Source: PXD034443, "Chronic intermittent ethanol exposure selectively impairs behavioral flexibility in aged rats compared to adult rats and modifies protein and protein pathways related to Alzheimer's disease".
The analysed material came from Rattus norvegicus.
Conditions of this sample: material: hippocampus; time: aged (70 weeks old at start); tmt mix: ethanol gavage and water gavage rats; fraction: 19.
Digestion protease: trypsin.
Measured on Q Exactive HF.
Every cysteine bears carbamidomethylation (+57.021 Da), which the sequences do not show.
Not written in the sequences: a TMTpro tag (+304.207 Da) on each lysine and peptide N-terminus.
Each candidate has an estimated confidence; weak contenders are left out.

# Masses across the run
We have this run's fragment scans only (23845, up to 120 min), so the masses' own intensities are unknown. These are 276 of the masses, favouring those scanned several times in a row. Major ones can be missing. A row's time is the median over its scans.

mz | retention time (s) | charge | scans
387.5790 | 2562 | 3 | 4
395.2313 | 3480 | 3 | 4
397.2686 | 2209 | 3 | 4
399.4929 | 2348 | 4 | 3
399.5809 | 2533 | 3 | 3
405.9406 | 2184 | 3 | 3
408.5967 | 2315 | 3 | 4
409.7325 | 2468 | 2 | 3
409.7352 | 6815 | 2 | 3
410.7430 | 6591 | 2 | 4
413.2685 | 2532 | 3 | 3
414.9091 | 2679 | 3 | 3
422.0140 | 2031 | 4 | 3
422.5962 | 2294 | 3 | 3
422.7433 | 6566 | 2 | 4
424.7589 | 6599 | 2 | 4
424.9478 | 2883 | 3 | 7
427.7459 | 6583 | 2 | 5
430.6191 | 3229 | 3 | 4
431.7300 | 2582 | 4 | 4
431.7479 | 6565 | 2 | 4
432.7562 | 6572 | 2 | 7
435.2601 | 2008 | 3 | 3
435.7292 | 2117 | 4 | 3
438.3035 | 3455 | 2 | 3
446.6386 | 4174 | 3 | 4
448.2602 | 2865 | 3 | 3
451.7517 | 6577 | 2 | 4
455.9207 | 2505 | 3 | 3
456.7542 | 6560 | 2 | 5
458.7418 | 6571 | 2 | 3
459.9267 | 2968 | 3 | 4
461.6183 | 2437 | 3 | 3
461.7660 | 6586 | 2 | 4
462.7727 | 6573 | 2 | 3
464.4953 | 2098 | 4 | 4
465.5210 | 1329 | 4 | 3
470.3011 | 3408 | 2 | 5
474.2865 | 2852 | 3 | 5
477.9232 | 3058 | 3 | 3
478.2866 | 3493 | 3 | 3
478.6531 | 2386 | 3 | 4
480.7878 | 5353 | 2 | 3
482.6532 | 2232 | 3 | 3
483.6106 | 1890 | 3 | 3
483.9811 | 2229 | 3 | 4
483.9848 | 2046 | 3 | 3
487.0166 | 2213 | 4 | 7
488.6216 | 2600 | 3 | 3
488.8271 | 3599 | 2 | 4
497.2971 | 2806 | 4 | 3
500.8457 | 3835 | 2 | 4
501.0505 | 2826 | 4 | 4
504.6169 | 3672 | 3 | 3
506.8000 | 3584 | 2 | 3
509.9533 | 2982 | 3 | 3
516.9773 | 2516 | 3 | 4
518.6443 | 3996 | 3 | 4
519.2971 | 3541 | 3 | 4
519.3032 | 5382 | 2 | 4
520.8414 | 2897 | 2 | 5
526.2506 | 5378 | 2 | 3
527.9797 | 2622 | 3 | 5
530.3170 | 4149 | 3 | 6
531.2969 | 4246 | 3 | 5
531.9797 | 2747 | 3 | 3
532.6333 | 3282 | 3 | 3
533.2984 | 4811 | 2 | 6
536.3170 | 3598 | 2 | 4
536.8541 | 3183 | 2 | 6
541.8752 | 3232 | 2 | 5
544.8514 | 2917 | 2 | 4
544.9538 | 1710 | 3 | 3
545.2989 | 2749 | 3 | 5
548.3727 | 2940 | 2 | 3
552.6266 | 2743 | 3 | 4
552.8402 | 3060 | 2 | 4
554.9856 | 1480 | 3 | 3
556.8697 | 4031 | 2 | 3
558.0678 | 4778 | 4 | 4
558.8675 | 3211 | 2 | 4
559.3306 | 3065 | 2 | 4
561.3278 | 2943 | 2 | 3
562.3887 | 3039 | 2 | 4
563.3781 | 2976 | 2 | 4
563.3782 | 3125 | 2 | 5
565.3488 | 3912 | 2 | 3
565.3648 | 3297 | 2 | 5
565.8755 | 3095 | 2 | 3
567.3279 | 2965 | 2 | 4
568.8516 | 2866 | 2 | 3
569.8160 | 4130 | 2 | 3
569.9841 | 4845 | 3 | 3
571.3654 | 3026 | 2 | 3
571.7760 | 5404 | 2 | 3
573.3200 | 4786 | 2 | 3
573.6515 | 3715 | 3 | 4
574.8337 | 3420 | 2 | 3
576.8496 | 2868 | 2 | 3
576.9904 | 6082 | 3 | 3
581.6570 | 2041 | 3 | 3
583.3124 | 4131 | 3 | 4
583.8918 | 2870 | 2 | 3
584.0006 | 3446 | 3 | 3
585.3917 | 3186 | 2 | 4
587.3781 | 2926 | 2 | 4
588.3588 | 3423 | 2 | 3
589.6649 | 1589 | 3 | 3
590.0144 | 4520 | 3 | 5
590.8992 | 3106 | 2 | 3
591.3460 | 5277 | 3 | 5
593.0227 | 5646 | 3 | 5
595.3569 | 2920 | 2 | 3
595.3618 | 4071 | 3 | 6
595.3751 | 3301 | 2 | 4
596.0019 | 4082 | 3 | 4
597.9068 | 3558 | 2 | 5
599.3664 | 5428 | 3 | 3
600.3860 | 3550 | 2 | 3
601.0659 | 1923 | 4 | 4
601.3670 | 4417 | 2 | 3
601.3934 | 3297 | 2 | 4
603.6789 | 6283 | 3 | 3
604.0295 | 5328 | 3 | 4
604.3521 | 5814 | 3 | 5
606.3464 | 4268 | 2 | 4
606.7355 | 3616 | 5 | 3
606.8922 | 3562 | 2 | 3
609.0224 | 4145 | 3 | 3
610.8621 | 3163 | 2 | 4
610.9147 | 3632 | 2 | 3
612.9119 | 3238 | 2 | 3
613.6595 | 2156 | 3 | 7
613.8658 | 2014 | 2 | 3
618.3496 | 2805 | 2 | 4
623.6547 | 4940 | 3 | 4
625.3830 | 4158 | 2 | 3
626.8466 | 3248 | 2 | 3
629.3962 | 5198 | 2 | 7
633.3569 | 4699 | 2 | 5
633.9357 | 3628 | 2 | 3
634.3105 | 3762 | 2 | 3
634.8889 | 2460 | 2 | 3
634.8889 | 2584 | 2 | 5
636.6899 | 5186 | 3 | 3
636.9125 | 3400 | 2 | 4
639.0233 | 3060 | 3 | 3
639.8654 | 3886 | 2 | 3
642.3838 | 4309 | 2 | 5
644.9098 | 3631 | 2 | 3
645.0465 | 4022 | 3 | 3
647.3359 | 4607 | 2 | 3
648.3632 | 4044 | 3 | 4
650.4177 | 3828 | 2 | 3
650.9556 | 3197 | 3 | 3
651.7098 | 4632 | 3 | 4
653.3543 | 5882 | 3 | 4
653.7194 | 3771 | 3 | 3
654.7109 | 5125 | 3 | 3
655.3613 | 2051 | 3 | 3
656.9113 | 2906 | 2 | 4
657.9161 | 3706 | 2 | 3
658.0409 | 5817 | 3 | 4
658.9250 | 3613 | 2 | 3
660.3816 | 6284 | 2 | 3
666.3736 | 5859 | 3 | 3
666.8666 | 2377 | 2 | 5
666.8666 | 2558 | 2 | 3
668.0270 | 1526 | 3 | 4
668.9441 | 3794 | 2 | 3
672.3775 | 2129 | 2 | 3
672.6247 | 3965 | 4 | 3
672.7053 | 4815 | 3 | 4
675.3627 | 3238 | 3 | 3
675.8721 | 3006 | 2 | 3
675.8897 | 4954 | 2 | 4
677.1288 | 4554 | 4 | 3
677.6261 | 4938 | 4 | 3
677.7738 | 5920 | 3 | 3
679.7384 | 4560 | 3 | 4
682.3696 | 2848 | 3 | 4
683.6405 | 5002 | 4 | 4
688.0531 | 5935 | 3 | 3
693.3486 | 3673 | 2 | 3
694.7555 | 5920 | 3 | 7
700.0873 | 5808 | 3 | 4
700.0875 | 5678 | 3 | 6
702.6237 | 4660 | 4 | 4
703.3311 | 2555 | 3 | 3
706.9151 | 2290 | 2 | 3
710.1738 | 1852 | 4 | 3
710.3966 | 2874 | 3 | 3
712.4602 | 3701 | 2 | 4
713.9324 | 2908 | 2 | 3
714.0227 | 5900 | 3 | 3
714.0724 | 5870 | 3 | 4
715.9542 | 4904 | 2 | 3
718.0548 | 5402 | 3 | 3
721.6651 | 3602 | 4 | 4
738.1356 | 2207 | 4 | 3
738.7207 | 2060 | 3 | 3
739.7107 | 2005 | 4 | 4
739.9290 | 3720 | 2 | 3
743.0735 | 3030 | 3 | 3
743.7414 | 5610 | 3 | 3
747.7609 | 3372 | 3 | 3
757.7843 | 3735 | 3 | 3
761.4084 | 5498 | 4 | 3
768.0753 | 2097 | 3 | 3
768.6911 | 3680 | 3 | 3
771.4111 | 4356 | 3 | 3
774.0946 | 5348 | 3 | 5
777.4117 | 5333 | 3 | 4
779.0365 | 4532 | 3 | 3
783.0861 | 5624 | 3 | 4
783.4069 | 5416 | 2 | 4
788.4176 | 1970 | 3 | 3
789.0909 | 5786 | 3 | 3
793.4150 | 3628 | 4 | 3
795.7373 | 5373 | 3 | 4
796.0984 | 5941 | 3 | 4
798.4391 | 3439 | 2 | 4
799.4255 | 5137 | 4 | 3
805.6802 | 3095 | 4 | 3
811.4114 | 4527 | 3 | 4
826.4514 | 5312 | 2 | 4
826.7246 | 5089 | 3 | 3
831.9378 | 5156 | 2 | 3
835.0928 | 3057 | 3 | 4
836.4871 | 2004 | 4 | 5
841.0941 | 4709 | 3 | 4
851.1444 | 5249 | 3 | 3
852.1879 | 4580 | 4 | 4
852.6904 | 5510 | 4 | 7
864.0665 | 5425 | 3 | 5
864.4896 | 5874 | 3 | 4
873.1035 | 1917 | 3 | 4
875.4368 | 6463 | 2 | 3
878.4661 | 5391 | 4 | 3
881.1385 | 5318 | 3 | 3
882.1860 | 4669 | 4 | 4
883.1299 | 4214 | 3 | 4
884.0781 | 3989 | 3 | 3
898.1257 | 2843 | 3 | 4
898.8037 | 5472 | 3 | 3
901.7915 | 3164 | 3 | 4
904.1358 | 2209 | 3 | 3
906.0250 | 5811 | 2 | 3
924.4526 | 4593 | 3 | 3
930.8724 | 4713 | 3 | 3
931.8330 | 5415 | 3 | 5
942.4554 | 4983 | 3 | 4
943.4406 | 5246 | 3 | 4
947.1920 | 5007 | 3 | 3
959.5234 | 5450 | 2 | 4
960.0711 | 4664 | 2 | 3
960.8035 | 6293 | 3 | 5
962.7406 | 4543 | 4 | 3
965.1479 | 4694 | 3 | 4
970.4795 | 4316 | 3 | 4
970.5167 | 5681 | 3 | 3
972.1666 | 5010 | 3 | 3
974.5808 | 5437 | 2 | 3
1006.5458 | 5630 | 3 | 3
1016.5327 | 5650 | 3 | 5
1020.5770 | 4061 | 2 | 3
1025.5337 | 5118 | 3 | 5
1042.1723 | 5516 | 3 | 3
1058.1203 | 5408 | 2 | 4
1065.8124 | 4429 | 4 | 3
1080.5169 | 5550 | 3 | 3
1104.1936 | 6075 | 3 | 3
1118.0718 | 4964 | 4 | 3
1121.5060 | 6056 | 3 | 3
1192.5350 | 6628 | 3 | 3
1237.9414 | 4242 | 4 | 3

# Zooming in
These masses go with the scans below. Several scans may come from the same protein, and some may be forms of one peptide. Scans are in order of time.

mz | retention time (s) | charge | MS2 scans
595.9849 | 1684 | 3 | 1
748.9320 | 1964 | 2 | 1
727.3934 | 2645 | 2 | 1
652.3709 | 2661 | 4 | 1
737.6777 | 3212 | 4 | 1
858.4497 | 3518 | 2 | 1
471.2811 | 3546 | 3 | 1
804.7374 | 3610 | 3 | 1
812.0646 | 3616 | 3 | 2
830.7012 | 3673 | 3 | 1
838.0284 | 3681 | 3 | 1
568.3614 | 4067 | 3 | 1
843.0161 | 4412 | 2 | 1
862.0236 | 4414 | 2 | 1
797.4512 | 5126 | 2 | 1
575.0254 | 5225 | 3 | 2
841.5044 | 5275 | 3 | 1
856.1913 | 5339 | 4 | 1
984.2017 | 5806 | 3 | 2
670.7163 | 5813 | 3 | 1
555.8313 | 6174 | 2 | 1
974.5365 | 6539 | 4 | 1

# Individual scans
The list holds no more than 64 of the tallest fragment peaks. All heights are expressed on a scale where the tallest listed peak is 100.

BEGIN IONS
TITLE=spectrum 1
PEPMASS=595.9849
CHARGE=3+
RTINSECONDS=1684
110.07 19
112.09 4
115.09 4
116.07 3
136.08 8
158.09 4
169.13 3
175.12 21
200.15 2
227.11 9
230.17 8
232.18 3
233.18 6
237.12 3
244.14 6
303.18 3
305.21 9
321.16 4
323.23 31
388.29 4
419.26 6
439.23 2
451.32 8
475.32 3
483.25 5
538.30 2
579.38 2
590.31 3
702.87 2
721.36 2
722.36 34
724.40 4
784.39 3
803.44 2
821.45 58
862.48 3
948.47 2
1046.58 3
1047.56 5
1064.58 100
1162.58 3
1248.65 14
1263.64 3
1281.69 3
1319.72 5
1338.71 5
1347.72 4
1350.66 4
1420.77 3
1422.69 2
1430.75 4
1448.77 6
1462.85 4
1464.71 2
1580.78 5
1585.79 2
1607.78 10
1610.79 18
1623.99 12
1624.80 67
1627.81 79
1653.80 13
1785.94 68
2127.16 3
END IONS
Proposed sequence: NSTDSRPVSVTYR (high, 99%)
Protein: WD repeat domain 20 (Wdr20, A0A8I6A891)
Matched peaks: 112.09 -> imm R-NH3, 136.08 -> imm Y, 158.09 -> y1-NH3, 175.12 -> y1, 244.14 -> SR internal, 305.21 -> whole tag, 321.16 -> y2-NH3, 419.26 -> b1, 439.23 -> y3, 483.25 -> b6++, 538.30 -> y4, 590.31 -> y10++, 722.36 -> b4, 724.40 -> y6, 803.44 -> y7-H2O, 821.45 -> y7, 948.47 -> b6-NH3, 1046.58 -> y9-H2O, 1047.56 -> y9-NH3, 1064.58 -> y9, 1162.58 -> y10-NH3, 1248.65 -> b9, 1263.64 -> y11-NH3, 1319.72 -> a10, 1347.72 -> b10, 1350.66 -> y12-NH3, 1420.77 -> a11, 1430.75 -> b11-H2O, 1448.77 -> b11, 1785.94 -> precursor

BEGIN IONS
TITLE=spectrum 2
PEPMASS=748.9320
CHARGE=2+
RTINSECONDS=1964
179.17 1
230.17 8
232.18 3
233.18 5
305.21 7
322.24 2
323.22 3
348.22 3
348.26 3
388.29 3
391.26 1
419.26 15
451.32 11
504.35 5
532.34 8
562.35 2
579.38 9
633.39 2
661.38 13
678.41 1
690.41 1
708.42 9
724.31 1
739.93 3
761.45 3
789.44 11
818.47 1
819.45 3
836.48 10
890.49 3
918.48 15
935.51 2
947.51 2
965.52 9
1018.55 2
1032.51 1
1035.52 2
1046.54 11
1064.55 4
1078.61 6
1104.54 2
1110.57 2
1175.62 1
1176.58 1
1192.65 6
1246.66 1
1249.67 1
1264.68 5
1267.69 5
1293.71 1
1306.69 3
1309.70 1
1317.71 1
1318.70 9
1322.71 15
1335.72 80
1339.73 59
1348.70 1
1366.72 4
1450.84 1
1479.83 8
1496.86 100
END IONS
Proposed sequence: NIEQEQK (high, 99%)
Protein: Actin-related protein 2 (Actr2, Q5M7U6)
Matched peaks: 305.21 -> whole tag, 391.26 -> a1, 419.26 -> b1, 451.32 -> y1, 504.35 -> a2, 532.34 -> b2, 562.35 -> y2-NH3, 579.38 -> y2, 633.39 -> a3, 661.38 -> b3, 690.41 -> y3-H2O, 708.42 -> y3, 739.93 -> precursor-H2O++, 761.45 -> a4, 789.44 -> b4, 818.47 -> y4-H2O, 819.45 -> y4-NH3, 836.48 -> y4, 890.49 -> a5, 918.48 -> b5, 947.51 -> y5-H2O, 965.52 -> y5, 1018.55 -> a6, 1046.54 -> b6, 1078.61 -> y6, 1496.86 -> precursor

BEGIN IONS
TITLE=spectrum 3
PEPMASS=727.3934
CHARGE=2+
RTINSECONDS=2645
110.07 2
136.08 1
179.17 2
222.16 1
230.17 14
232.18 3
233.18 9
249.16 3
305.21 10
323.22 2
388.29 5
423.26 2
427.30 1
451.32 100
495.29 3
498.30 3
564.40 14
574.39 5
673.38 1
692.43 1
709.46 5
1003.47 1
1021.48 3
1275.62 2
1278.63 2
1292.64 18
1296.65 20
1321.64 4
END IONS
Proposed sequence: unidentified

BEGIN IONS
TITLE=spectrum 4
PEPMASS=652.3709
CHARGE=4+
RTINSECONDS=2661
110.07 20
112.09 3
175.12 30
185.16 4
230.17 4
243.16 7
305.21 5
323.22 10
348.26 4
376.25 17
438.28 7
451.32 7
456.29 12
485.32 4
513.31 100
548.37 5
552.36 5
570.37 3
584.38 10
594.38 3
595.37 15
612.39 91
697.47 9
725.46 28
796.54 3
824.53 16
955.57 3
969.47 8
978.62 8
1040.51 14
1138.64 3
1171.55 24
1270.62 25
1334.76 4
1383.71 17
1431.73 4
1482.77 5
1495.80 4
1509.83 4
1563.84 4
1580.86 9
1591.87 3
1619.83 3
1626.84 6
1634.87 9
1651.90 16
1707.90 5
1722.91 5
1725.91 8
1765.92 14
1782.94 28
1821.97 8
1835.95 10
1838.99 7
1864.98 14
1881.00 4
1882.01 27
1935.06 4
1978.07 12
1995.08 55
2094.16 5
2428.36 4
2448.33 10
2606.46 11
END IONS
Proposed sequence: AHVIVMAATNRPNSIDPALRR (high, 99%)
Protein: Transitional endoplasmic reticulum ATPase (Vcp, P46462)
Matched peaks: 110.07 -> imm H, 112.09 -> imm R-NH3, 175.12 -> y1, 305.21 -> whole tag, 348.26 -> a1, 376.25 -> b1, 438.28 -> PALR internal, 485.32 -> a2, 513.31 -> b2, 584.38 -> a3, 595.37 -> y5-NH3, 612.39 -> y5, 697.47 -> a4, 725.46 -> b4, 796.54 -> a5, 824.53 -> b5, 955.57 -> b6, 1138.64 -> y10, 1509.83 -> y13, 1563.84 -> y14-NH3, 1580.86 -> y14, 1634.87 -> y15-NH3, 1651.90 -> y15, 1765.92 -> y16-NH3, 1782.94 -> y16, 1864.98 -> y17-NH3, 1882.01 -> y17, 1978.07 -> b16-NH3, 1995.08 -> b16, 2094.16 -> y19, 2606.46 -> precursor

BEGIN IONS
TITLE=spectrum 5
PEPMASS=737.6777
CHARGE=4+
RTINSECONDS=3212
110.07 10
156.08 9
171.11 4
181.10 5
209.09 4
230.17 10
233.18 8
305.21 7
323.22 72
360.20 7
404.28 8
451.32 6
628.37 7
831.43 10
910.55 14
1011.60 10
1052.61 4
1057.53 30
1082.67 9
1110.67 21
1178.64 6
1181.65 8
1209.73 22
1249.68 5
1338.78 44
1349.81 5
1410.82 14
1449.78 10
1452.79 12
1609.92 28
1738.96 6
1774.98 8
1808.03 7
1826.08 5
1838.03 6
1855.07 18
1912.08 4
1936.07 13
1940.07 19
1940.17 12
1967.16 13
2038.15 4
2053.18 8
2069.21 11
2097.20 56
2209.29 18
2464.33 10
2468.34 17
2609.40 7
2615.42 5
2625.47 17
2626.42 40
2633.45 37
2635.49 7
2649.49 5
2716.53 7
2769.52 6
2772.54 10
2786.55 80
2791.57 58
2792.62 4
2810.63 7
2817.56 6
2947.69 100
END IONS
Proposed sequence: unknown

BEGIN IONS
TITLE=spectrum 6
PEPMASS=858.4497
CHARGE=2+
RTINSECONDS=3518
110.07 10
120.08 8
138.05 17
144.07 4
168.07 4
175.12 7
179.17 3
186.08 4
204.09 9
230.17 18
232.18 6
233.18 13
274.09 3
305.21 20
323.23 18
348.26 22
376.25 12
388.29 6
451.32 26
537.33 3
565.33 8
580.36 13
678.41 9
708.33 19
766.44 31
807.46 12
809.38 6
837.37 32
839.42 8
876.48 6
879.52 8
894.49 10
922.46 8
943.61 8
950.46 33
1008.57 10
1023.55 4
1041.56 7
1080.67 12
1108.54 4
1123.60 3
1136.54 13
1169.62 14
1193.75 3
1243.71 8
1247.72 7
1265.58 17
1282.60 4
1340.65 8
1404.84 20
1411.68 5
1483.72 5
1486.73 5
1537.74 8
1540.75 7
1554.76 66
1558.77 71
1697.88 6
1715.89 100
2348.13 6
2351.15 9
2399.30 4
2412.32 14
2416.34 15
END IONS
Proposed sequence: AGCDEIWEK (high, 99%)
Protein: SMEK homolog 1 (Ppp4r3a, A0A8I6AS21)
Matched peaks: 305.21 -> whole tag, 348.26 -> a1, 376.25 -> b1, 451.32 -> y1, 580.36 -> y2, 708.33 -> b4, 766.44 -> y3, 809.38 -> a5, 837.37 -> b5, 879.52 -> y4, 922.46 -> a6, 950.46 -> b6, 1008.57 -> y5, 1108.54 -> a7, 1123.60 -> y6, 1136.54 -> b7, 1265.58 -> b8, 1340.65 -> y8, 1715.89 -> precursor

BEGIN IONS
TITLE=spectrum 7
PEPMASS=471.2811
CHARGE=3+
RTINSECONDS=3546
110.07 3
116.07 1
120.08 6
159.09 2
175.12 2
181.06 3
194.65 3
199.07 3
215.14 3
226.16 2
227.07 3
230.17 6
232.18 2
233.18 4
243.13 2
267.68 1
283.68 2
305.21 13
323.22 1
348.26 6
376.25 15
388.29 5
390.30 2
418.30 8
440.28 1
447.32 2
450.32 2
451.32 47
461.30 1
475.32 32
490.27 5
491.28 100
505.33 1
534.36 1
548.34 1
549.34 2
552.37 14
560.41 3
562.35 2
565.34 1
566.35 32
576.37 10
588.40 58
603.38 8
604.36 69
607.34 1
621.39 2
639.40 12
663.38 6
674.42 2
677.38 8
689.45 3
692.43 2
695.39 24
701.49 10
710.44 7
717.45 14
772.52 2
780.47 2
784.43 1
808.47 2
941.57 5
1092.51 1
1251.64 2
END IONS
Proposed sequence: ADILEDK (fairly high, 95%)
Protein: Heterogeneous nuclear ribonucleoprotein M (Hnrnpm, Q62826)
Matched peaks: 215.14 -> LE-CO internal, 226.16 -> y1++, 243.13 -> LE internal, 283.68 -> y2++, 305.21 -> whole tag, 348.26 -> a1, 376.25 -> b1, 451.32 -> y1, 491.28 -> b2, 548.34 -> y2-H2O, 566.35 -> y2, 576.37 -> a3, 604.36 -> b3, 677.38 -> y3-H2O, 689.45 -> a4, 695.39 -> y3, 717.45 -> b4, 808.47 -> y4
Further peaks fit a co-eluting peptide: AVLIASTK (3+, m/z 470.98): 475.32 -> b2, 552.37 -> y2, 588.40 -> b3, 639.40 -> y3, 701.49 -> b4, 710.44 -> y4, 772.52 -> b5

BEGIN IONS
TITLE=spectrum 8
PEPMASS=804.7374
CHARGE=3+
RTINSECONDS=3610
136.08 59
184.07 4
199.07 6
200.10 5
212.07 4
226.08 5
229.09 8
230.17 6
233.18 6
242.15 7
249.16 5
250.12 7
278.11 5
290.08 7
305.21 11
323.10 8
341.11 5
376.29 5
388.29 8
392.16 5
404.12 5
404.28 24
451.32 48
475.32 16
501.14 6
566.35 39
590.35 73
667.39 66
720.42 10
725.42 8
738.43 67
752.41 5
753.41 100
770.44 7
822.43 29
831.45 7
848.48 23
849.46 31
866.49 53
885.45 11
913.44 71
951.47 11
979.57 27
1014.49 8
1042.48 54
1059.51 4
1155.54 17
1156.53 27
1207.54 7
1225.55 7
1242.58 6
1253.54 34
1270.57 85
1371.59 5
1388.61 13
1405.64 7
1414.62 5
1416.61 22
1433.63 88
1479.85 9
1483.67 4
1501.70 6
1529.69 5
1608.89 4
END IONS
Proposed sequence: VADYCENNYIQATDK (high, 99%)
Protein: Abl interactor 1 (Abi1, Q9QZM5)
Matched peaks: 136.08 -> imm Y, 200.10 -> QA internal, 229.09 -> NN internal, 242.15 -> IQ internal, 250.12 -> NY-CO internal, 278.11 -> NY internal, 290.08 -> CE internal, 305.21 -> whole tag, 376.29 -> a1, 392.16 -> NNY internal, 404.12 -> CEN internal, 404.28 -> b1, 451.32 -> y1, 475.32 -> b2, 566.35 -> y2, 590.35 -> b3, 667.39 -> y3, 720.42 -> y4-H2O, 725.42 -> a4, 738.43 -> y4, 753.41 -> b4, 848.48 -> y5-H2O, 849.46 -> y5-NH3, 866.49 -> y5, 885.45 -> a5, 913.44 -> b5, 979.57 -> y6, 1014.49 -> a6, 1042.48 -> b6, 1156.53 -> b7, 1242.58 -> a8, 1253.54 -> b8-NH3, 1270.57 -> b8, 1405.64 -> a9, 1416.61 -> b9-NH3, 1433.63 -> b9, 1529.69 -> b10-NH3

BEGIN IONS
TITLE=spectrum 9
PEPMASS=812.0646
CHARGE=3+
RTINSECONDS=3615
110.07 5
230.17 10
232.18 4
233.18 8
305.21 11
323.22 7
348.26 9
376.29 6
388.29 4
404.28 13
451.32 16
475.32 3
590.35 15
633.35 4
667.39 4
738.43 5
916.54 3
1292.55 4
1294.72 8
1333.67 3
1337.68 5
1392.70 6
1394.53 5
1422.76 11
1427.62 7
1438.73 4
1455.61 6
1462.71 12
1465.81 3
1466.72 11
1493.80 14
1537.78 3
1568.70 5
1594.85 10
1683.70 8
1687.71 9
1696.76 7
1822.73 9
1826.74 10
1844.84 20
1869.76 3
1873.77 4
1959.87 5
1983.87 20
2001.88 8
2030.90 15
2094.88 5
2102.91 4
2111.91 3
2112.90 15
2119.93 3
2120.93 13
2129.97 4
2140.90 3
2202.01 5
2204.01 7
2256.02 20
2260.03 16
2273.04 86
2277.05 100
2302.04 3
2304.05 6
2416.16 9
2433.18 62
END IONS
Relative to scan 8, the neutral mass is about 21.98 Da heavier. The peaks in common include that scan's b1, b2, b3, y1, y3 and y4. Moved by the same mass: that scan's b8 to 1292.55, b9 to 1455.61.
Proposed sequence: VADYCENNYIQATDK and a sodium ion in place of a proton (+21.982 Da), position not fixed by the fragments (fairly high, 90%)
Protein: Abl interactor 1 (Abi1, Q9QZM5)
Matched peaks: 305.21 -> whole tag, 376.29 -> a1, 404.28 -> b1, 451.32 -> y1, 475.32 -> b2, 590.35 -> b3, 667.39 -> y3, 738.43 -> y4, 1292.55 -> b8, 1427.62 -> a9, 1455.61 -> b9, 1568.70 -> b10, 1696.76 -> b11, 1844.84 -> y12, 1959.87 -> y13, 1983.87 -> b14, 2030.90 -> y14

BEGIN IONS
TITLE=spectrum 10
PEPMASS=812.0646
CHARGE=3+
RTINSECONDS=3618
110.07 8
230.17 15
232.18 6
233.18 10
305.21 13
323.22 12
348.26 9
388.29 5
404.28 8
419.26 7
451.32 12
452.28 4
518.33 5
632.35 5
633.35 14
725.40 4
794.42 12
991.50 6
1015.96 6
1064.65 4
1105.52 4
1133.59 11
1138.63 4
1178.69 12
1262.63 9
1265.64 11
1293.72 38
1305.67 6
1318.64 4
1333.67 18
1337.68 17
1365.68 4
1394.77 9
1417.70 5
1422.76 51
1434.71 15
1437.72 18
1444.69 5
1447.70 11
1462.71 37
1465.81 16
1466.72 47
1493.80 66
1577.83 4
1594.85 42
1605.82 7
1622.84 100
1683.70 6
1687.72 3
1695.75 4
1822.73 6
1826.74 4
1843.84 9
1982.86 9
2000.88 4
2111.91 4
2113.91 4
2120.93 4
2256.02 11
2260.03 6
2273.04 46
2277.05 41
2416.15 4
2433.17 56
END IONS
Proposed sequence: unassigned

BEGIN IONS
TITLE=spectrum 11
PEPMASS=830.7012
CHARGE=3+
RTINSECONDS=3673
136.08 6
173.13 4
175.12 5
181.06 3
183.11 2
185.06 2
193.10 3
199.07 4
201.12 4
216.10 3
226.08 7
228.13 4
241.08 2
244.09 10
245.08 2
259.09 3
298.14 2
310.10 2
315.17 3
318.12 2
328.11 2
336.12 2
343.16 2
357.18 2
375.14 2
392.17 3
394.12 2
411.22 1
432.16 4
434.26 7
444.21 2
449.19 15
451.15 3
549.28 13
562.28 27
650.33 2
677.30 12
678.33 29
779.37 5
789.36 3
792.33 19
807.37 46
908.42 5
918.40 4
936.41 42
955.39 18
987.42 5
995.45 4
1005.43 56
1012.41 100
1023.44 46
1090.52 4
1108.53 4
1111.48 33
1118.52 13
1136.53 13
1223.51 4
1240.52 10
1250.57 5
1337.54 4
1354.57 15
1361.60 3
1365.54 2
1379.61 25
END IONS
Proposed sequence: EDEEESLNEVGYDDIGGCR (high, 99%)
Protein: Transitional endoplasmic reticulum ATPase (Vcp, P46462)
Matched peaks: 136.08 -> imm Y, 173.13 -> SL-CO internal, 175.12 -> y1, 183.11 -> SL-H2O internal, 201.12 -> SL internal, 216.10 -> NE-CO internal, 226.08 -> NE-H2O internal, 228.13 -> LN internal, 241.08 -> EE-H2O internal, 244.09 -> NE internal, 245.08 -> DE internal, 259.09 -> EE internal, 315.17 -> SLN internal, 318.12 -> y2-NH3, 336.12 -> GYD internal, 343.16 -> NEV internal, 357.18 -> LNE internal, 375.14 -> y3-NH3, 392.17 -> y3, 394.12 -> YDD internal, 432.16 -> y4-NH3, 434.26 -> b1, 444.21 -> ESLN internal, 449.19 -> y4, 451.15 -> GYDD internal, 549.28 -> b2, 562.28 -> y5, 650.33 -> a3, 677.30 -> y6, 678.33 -> b3, 779.37 -> a4, 789.36 -> b4-H2O, 792.33 -> y7, 807.37 -> b4, 908.42 -> a5, 918.40 -> b5-H2O, 936.41 -> b5, 955.39 -> y8, 995.45 -> a6, 1005.43 -> b6-H2O, 1012.41 -> y9, 1023.44 -> b6, 1108.53 -> a7, 1111.48 -> y10, 1118.52 -> b7-H2O, 1136.53 -> b7, 1223.51 -> y11-NH3, 1240.52 -> y11, 1250.57 -> b8, 1337.54 -> y12-NH3, 1354.57 -> y12, 1361.60 -> b9-H2O, 1379.61 -> b9

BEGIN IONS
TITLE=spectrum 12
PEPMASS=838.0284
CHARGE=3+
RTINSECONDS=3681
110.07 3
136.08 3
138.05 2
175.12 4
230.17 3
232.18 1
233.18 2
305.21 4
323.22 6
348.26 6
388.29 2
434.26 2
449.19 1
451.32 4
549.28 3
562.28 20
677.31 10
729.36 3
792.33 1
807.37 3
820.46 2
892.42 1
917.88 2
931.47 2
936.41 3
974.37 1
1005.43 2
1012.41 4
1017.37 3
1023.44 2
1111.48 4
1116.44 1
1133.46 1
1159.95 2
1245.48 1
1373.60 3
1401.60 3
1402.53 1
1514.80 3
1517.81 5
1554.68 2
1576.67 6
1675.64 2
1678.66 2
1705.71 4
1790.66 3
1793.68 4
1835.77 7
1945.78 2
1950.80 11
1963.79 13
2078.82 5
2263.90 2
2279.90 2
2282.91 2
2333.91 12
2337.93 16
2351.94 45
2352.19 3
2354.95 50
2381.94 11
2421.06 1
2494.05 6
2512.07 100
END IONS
Against scan 11, the neutral mass is about 21.98 Da heavier. Shared peaks include that scan's b6, y1, y4, y5, y6, y7, y9 and y10. Shifted by that mass: scan 11's b9 to 1401.60.
Proposed sequence: EDEEESLNEVGYDDIGGCR with a sodium ion in place of a proton (+21.982 Da) (unlocalised) (fairly high, 90%)
Protein: Transitional endoplasmic reticulum ATPase (Vcp, P46462)
Matched peaks: 136.08 -> imm Y, 175.12 -> y1, 305.21 -> whole tag, 434.26 -> b1, 449.19 -> y4, 549.28 -> b2, 562.28 -> y5, 677.31 -> y6, 792.33 -> y7, 807.37 -> b4, 917.88 -> y16++, 936.41 -> b5, 1005.43 -> b6-H2O, 1012.41 -> y9, 1023.44 -> b6, 1111.48 -> y10, 1245.48 -> y11-NH3, 1373.60 -> a9, 1401.60 -> b9, 1576.67 -> y14, 1705.71 -> y15, 1835.77 -> b13, 1945.78 -> y17-H2O, 1950.80 -> b14, 1963.79 -> y17, 2078.82 -> y18, 2512.07 -> precursor

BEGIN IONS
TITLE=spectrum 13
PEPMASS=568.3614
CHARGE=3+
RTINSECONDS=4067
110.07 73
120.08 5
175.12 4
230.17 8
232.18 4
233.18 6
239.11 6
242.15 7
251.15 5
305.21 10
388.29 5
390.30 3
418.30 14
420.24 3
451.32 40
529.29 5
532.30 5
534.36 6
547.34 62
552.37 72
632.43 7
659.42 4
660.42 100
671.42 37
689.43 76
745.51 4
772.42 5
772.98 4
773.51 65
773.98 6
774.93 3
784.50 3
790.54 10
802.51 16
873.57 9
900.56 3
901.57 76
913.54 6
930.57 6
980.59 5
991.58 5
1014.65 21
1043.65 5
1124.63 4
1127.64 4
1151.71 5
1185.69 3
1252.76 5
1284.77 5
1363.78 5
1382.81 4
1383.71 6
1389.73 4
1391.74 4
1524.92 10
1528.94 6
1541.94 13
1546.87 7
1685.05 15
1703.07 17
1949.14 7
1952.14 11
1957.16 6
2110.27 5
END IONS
Proposed sequence: LEILQIHTK (high, 99%)
Protein: Transitional endoplasmic reticulum ATPase (Vcp, P46462)
Matched peaks: 110.07 -> imm H, 239.11 -> HT internal, 242.15 -> LQ internal, 251.15 -> IH internal, 305.21 -> whole tag, 390.30 -> a1, 418.30 -> b1, 451.32 -> y1, 534.36 -> y2-H2O, 547.34 -> b2, 552.37 -> y2, 632.43 -> a3, 660.42 -> b3, 671.42 -> y3-H2O, 689.43 -> y3, 745.51 -> a4, 773.51 -> b4, 784.50 -> y4-H2O, 802.51 -> y4, 873.57 -> a5, 901.57 -> b5, 913.54 -> y5-NH3, 930.57 -> y5, 1014.65 -> b6, 1043.65 -> y6, 1151.71 -> b7, 1252.76 -> b8, 1703.07 -> precursor

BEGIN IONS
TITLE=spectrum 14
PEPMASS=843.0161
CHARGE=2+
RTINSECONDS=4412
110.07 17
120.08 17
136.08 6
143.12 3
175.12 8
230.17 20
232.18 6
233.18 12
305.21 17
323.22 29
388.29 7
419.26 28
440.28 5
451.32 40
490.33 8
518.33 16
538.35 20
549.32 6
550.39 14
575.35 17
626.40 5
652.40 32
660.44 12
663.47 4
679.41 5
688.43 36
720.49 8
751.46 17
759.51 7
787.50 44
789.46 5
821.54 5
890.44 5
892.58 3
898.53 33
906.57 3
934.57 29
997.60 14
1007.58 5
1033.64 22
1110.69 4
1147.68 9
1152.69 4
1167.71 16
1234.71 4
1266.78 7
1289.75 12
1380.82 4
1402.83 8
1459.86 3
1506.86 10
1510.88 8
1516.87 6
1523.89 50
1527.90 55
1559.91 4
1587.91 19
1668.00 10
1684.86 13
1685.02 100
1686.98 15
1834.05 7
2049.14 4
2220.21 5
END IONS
Proposed sequence: NVGLVFVNSK (high, 99%)
Protein: Mineralization regulator ANKH (Ankh, P58366)
Matched peaks: 120.08 -> imm F, 305.21 -> whole tag, 419.26 -> b1, 451.32 -> y1, 490.33 -> a2, 518.33 -> b2, 538.35 -> y2, 575.35 -> b3, 652.40 -> y3, 660.44 -> a4, 688.43 -> b4, 751.46 -> y4, 759.51 -> a5, 787.50 -> b5, 898.53 -> y5, 906.57 -> a6, 934.57 -> b6, 997.60 -> y6, 1033.64 -> b7, 1110.69 -> y7, 1147.68 -> b8, 1167.71 -> y8, 1234.71 -> b9, 1266.78 -> y9, 1685.02 -> precursor

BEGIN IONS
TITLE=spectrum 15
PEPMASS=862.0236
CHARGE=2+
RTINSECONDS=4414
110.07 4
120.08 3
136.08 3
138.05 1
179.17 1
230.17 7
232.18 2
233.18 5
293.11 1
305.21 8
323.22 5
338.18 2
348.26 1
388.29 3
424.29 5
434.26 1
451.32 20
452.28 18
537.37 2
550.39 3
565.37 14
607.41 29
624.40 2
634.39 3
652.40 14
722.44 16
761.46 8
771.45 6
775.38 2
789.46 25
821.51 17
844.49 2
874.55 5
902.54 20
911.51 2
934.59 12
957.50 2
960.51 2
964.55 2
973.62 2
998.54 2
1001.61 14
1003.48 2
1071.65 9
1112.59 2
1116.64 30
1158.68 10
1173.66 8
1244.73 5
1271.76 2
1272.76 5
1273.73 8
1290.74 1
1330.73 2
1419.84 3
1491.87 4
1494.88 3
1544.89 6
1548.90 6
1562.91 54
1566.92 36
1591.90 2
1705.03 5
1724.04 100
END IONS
Proposed sequence: FLSHLVDGVK (high, 99%)
Protein: Exportin 7 (Xpo7, A0A0G2JWA3)
Matched peaks: 110.07 -> imm H, 120.08 -> imm F, 305.21 -> whole tag, 338.18 -> LSH internal, 424.29 -> a1, 451.32 -> y1, 452.28 -> b1, 537.37 -> a2, 550.39 -> y2, 565.37 -> b2, 607.41 -> y3, 624.40 -> a3, 634.39 -> b3-H2O, 652.40 -> b3, 722.44 -> y4, 761.46 -> a4, 771.45 -> b4-H2O, 789.46 -> b4, 821.51 -> y5, 874.55 -> a5, 902.54 -> b5, 934.59 -> y6, 973.62 -> a6, 1001.61 -> b6, 1071.65 -> y7, 1116.64 -> b7, 1158.68 -> y8, 1173.66 -> b8, 1271.76 -> y9

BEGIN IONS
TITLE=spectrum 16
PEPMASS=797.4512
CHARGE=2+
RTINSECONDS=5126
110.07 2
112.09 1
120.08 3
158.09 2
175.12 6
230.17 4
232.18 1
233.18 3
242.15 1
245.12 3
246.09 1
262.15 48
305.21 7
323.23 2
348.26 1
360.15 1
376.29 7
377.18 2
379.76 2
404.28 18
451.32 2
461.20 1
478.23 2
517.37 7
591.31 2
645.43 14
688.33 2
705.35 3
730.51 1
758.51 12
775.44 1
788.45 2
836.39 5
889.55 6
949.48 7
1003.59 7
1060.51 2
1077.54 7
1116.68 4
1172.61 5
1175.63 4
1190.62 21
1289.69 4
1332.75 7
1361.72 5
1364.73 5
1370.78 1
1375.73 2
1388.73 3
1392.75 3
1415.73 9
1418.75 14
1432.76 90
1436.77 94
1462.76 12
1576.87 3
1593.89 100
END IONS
Proposed sequence: VLQLMNLTDSR (high, 99%)
Protein: Exportin 7 (Xpo7, A0A0G2JWA3)
Matched peaks: 112.09 -> imm R-NH3, 158.09 -> y1-NH3, 175.12 -> y1, 245.12 -> y2-NH3, 262.15 -> y2, 305.21 -> whole tag, 360.15 -> y3-NH3, 376.29 -> a1, 377.18 -> y3, 404.28 -> b1, 461.20 -> y4-NH3, 478.23 -> y4, 517.37 -> b2, 591.31 -> y5, 645.43 -> b3, 688.33 -> y6-NH3, 705.35 -> y6, 730.51 -> a4, 758.51 -> b4, 788.45 -> precursor-H2O++, 836.39 -> y7, 889.55 -> b5, 949.48 -> y8, 1003.59 -> b6, 1060.51 -> y9-NH3, 1077.54 -> y9, 1116.68 -> b7, 1172.61 -> y10-H2O, 1190.62 -> y10, 1332.75 -> b9, 1593.89 -> precursor

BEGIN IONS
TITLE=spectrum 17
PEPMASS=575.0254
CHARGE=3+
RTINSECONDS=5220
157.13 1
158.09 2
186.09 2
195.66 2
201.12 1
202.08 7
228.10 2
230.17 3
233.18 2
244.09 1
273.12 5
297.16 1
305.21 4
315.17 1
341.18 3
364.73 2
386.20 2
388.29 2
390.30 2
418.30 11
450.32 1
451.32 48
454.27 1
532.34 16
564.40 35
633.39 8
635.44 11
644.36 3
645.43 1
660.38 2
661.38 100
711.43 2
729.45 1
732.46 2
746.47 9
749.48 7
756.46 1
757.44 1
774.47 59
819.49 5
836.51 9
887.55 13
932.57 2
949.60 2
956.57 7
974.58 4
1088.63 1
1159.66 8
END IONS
Proposed sequence: INEILSNALK (high, 99%)
Protein: Heterogeneous nuclear ribonucleoprotein M (Hnrnpm, Q62826)
Matched peaks: 158.09 -> NA-CO internal, 186.09 -> NA internal, 201.12 -> LS internal, 202.08 -> SN internal, 244.09 -> NE internal, 273.12 -> SNA internal, 297.16 -> LSN-H2O internal, 305.21 -> whole tag, 315.17 -> LSN internal, 386.20 -> LSNA internal, 390.30 -> a1, 418.30 -> b1, 451.32 -> y1, 532.34 -> b2, 564.40 -> y2, 633.39 -> a3, 635.44 -> y3, 644.36 -> b3-NH3, 661.38 -> b3, 732.46 -> y4-NH3, 746.47 -> a4, 749.48 -> y4, 756.46 -> b4-H2O, 757.44 -> b4-NH3, 774.47 -> b4, 819.49 -> y5-NH3, 836.51 -> y5, 887.55 -> b5, 932.57 -> y6-NH3, 949.60 -> y6, 956.57 -> b6-H2O, 974.58 -> b6, 1088.63 -> b7, 1159.66 -> b8

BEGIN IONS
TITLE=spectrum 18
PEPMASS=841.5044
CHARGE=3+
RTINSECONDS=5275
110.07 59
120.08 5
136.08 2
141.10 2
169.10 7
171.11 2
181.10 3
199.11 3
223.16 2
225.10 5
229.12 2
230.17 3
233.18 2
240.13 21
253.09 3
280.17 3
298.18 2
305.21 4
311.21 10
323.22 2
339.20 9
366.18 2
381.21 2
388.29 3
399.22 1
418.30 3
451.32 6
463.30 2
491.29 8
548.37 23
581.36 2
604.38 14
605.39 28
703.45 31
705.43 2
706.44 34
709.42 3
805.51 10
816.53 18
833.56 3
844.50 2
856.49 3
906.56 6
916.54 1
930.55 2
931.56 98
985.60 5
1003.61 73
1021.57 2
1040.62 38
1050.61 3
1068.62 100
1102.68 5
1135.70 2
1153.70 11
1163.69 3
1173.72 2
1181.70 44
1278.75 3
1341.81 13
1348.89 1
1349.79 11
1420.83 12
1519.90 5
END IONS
Proposed sequence: WLVIDHIPAAVPTVTGPK (high, 99%)
Protein: Coiled-coil and C2 domain-containing protein 1A (Cc2d1a, Q66HA5)
Matched peaks: 110.07 -> imm H, 141.10 -> PA-CO internal, 169.10 -> PA internal, 171.11 -> AV internal, 181.10 -> PT-H2O internal, 199.11 -> PT internal, 225.10 -> DH-CO internal, 229.12 -> ID internal, 240.13 -> PAA internal, 253.09 -> DH internal, 280.17 -> VPT-H2O internal, 298.18 -> VPT internal, 305.21 -> whole tag, 339.20 -> PAAV internal, 366.18 -> IDH internal, 399.22 -> PTVT internal, 451.32 -> y1, 463.30 -> a1, 491.29 -> b1, 548.37 -> y2, 604.38 -> b2, 605.39 -> y3, 703.45 -> b3, 706.44 -> y4, 805.51 -> y5, 816.53 -> b4, 906.56 -> y6, 931.56 -> b5, 985.60 -> y7-H2O, 1003.61 -> y7, 1040.62 -> a6, 1050.61 -> b6-H2O, 1068.62 -> b6, 1102.68 -> y8, 1153.70 -> a7, 1163.69 -> b7-H2O, 1173.72 -> y9, 1181.70 -> b7, 1278.75 -> b8, 1341.81 -> y11, 1349.79 -> b9, 1420.83 -> b10, 1519.90 -> b11

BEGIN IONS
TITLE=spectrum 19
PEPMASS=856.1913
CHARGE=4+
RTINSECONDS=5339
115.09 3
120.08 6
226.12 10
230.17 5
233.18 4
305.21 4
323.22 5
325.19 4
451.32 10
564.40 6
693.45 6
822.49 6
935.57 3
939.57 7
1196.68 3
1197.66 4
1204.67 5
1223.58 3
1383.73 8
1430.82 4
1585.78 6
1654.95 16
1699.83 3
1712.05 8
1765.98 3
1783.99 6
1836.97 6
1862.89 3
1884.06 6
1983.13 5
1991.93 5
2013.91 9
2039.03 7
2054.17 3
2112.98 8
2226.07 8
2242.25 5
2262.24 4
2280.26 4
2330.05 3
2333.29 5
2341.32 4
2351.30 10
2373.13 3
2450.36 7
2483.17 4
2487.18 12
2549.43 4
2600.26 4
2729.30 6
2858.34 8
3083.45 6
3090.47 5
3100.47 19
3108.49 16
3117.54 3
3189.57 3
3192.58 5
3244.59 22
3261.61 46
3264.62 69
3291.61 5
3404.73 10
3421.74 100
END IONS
Proposed sequence: SKDEEADSDNYEVLFNLEELK with a sodium ion in place of a proton (+21.982 Da) (unlocalised) (fairly high, 90%)
Protein: Prolyl endopeptidase-like (Prepl, Q5HZA6)
Matched peaks: 120.08 -> imm F, 305.21 -> whole tag, 451.32 -> y1, 564.40 -> y2, 693.45 -> y3, 822.49 -> y4, 935.57 -> y5, 939.57 -> b3, 1196.68 -> y7, 1197.66 -> b5, 1383.73 -> b7, 1585.78 -> b9, 1699.83 -> b10, 1836.97 -> y12, 1862.89 -> b11, 2013.91 -> b12, 2039.03 -> y14, 2112.98 -> b13, 2226.07 -> b14, 2373.13 -> b15, 2483.17 -> y18, 2487.18 -> b16, 2600.26 -> b17, 2729.30 -> b18, 2858.34 -> b19, 3421.74 -> precursor

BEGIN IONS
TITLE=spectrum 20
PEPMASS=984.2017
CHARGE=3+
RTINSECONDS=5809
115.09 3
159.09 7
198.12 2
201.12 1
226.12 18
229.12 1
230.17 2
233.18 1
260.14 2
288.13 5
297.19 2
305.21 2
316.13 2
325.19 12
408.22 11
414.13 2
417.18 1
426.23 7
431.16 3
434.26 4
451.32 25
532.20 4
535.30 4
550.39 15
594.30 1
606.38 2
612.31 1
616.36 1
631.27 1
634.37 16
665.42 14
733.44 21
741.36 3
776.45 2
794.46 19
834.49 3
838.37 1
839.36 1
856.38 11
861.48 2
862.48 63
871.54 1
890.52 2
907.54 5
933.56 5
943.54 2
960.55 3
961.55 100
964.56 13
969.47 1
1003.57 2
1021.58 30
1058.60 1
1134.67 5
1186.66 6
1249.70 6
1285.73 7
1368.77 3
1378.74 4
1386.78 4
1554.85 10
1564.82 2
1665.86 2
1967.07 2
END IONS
Proposed sequence: ETVVEVPQVTWEDIGGLEDVK (high, 99%)
Protein: Transitional endoplasmic reticulum ATPase (Vcp, P46462)
Matched peaks: 159.09 -> imm W, 198.12 -> PQ-CO internal, 201.12 -> TV internal, 226.12 -> PQ internal, 229.12 -> VE internal, 260.14 -> TW-CO internal, 288.13 -> TW internal, 305.21 -> whole tag, 316.13 -> WE internal, 325.19 -> VPQ internal, 417.18 -> TWE internal, 426.23 -> PQVT internal, 431.16 -> WED internal, 434.26 -> b1, 451.32 -> y1, 532.20 -> TWED internal, 535.30 -> b2, 550.39 -> y2, 606.38 -> a3, 612.31 -> PQVTW internal, 616.36 -> b3-H2O, 634.37 -> b3, 665.42 -> y3, 733.44 -> b4, 741.36 -> PQVTWE internal, 776.45 -> y4-H2O, 794.46 -> y4, 834.49 -> a5, 862.48 -> b5, 890.52 -> y5-NH3, 907.54 -> y5, 933.56 -> a6, 943.54 -> b6-H2O, 961.55 -> b6, 964.56 -> y6, 1003.57 -> y7-H2O, 1021.58 -> y7, 1058.60 -> b7, 1134.67 -> y8, 1186.66 -> b8, 1249.70 -> y9, 1285.73 -> b9, 1368.77 -> b10-H2O, 1378.74 -> y10, 1386.78 -> b10, 1554.85 -> b11-H2O, 1564.82 -> y11, 1665.86 -> y12

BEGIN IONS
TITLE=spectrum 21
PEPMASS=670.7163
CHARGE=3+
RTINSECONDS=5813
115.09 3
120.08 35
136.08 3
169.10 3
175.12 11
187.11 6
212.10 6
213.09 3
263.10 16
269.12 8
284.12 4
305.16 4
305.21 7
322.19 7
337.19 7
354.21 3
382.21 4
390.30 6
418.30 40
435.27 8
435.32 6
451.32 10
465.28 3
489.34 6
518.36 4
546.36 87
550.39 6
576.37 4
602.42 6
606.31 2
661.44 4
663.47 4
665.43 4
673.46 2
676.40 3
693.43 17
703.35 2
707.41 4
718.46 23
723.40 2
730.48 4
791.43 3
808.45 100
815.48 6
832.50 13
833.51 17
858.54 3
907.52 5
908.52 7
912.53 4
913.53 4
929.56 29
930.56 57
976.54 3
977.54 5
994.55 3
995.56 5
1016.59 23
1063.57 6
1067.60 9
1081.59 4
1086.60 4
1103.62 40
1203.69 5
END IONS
Proposed sequence: LQFDVSSPNGILLFR (high, 99%)
Protein: Exportin 7 (Xpo7, A0A0G2JWA3)
Matched peaks: 120.08 -> imm F, 169.10 -> VS-H2O internal, 175.12 -> y1, 187.11 -> VS internal, 212.10 -> PN internal, 263.10 -> FD internal, 269.12 -> PNG internal, 305.16 -> y2-NH3, 305.21 -> whole tag, 322.19 -> y2, 382.21 -> PNGI internal, 390.30 -> a1, 418.30 -> b1, 435.27 -> y3, 465.28 -> y8++, 518.36 -> a2, 546.36 -> b2, 661.44 -> y5, 665.43 -> a3, 676.40 -> b3-NH3, 693.43 -> b3, 718.46 -> y6, 791.43 -> b4-NH3, 808.45 -> b4, 815.48 -> y7-NH3, 832.50 -> y7, 907.52 -> b5, 912.53 -> y8-NH3, 913.53 -> y8-NH3 isotope, 929.56 -> y8, 976.54 -> b6-H2O, 994.55 -> b6, 1016.59 -> y9, 1063.57 -> b7-H2O, 1081.59 -> b7, 1086.60 -> y10-NH3, 1103.62 -> y10

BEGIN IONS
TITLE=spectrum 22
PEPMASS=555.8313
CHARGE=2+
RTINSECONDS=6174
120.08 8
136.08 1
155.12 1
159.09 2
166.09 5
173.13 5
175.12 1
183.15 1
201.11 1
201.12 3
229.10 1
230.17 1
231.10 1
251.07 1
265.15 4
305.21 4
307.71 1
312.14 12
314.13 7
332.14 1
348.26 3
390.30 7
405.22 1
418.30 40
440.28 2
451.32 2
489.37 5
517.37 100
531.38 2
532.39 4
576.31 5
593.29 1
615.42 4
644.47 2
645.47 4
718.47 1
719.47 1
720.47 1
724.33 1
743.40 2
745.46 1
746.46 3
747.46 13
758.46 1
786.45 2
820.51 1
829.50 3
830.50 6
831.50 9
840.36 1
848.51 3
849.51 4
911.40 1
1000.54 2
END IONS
Proposed sequence: LVPMTVF (fairly high, 95%)
Protein: Prolyl endopeptidase-like (Prepl, Q5HZA6)
Matched peaks: 120.08 -> imm F, 166.09 -> y1, 173.13 -> TV-CO internal, 201.11 -> PM-CO internal, 201.12 -> TV internal, 229.10 -> PM internal, 265.15 -> y2, 305.21 -> whole tag, 390.30 -> a1, 418.30 -> b1, 489.37 -> a2, 517.37 -> b2, 745.46 -> b4

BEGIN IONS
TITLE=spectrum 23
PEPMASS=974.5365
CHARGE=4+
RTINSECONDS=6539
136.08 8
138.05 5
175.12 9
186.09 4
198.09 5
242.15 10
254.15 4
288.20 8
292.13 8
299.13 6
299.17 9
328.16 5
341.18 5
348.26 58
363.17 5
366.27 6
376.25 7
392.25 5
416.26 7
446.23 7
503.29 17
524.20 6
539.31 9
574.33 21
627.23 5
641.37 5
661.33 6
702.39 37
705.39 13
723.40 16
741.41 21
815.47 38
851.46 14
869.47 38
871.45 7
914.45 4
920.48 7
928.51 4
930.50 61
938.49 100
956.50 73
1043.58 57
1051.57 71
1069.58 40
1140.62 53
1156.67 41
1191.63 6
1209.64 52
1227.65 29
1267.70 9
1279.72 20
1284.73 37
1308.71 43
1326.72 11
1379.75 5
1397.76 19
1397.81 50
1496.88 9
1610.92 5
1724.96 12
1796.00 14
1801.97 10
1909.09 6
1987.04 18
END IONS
Proposed sequence: AYTTQSLASVAYQINALANNVLQLLDIQASQLR (high, 99%)
Protein: Abl interactor 1 (Abi1, Q9QZM5)
Matched peaks: 136.08 -> imm Y, 175.12 -> y1, 186.09 -> NA internal, 242.15 -> QI internal, 288.20 -> y2, 292.13 -> YQ internal, 299.17 -> INA internal, 328.16 -> NNV internal, 348.26 -> a1, 363.17 -> AYQ internal, 376.25 -> b1, 416.26 -> y3, 503.29 -> y4, 539.31 -> b2, 574.33 -> y5, 702.39 -> y6, 723.40 -> b4-H2O, 741.41 -> b4, 815.47 -> y7, 851.46 -> b5-H2O, 869.47 -> b5, 928.51 -> a6, 930.50 -> y8, 938.49 -> b6-H2O, 956.50 -> b6, 1043.58 -> y9, 1051.57 -> b7-H2O, 1069.58 -> b7, 1140.62 -> b8, 1156.67 -> y10, 1209.64 -> b9-H2O, 1227.65 -> b9, 1267.70 -> y11-NH3, 1284.73 -> y11, 1308.71 -> b10-H2O, 1326.72 -> b10, 1379.75 -> b11-H2O, 1397.76 -> b11, 1397.81 -> y12, 1496.88 -> y13, 1610.92 -> y14, 1724.96 -> y15, 1796.00 -> y16, 1801.97 -> b14, 1909.09 -> y17, 1987.04 -> b16

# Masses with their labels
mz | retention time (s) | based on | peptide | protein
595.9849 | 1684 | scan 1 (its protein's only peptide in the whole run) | NSTDSRPVSVTYR | Wdr20 (rests on one peptide)
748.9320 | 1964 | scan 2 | NIEQEQK | Actr2
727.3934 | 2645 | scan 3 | not assigned | -
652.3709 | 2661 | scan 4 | AHVIVMAATNRPNSIDPALRR | Vcp
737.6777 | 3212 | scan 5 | not assigned | -
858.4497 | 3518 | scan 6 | AGCDEIWEK | Ppp4r3a
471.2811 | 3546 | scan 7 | ADILEDK | Hnrnpm
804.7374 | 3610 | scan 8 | VADYCENNYIQATDK | Abi1
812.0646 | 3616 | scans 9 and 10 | VADYCENNYIQATDK and a sodium ion in place of a proton (+21.982 Da), position not fixed by the fragments | Abi1
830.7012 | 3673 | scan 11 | EDEEESLNEVGYDDIGGCR | Vcp
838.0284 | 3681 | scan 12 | EDEEESLNEVGYDDIGGCR and a sodium ion in place of a proton (+21.982 Da), position not fixed by the fragments | Vcp
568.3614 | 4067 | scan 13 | LEILQIHTK | Vcp
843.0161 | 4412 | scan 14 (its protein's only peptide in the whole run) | NVGLVFVNSK | Ankh (rests on one peptide)
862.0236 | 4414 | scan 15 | FLSHLVDGVK | Xpo7
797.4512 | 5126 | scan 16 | VLQLMNLTDSR | Xpo7
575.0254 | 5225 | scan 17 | INEILSNALK | Hnrnpm
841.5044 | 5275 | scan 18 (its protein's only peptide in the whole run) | WLVIDHIPAAVPTVTGPK | Cc2d1a (rests on one peptide)
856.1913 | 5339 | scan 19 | SKDEEADSDNYEVLFNLEELK plus a sodium ion in place of a proton (+21.982 Da), site not determined | Prepl
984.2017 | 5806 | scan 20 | ETVVEVPQVTWEDIGGLEDVK | Vcp
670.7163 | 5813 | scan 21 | LQFDVSSPNGILLFR | Xpo7
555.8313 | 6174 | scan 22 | LVPMTVF | Prepl
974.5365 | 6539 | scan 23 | AYTTQSLASVAYQINALANNVLQLLDIQASQLR | Abi1

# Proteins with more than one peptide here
- Scans 4, 11, 12, 13 and 20: 4 peptides of Transitional endoplasmic reticulum ATPase (Vcp, P46462). These scans cover residues 192-210, 339-359, 378-386 and 466-486 of its 806 residues.
- Scans 7 and 17: 2 peptides of Heterogeneous nuclear ribonucleoprotein M (Hnrnpm, Q62826). These scans cover residues 193-199 and 332-341 of its 690 residues.
- Scans 8, 9 and 23: 2 peptides of Abl interactor 1 (Abi1, Q9QZM5). These scans cover residues 29-43 and 52-84 of its 476 residues.
- Scans 15, 16 and 21: 3 peptides of Exportin 7 (Xpo7, A0A0G2JWA3). These scans cover residues 303-312, 528-538 and 787-801 of its 1088 residues.
- Scans 19 and 22: 2 peptides of Prolyl endopeptidase-like (Prepl, Q5HZA6). These scans cover residues 131-151 and 454-460 of its 726 residues.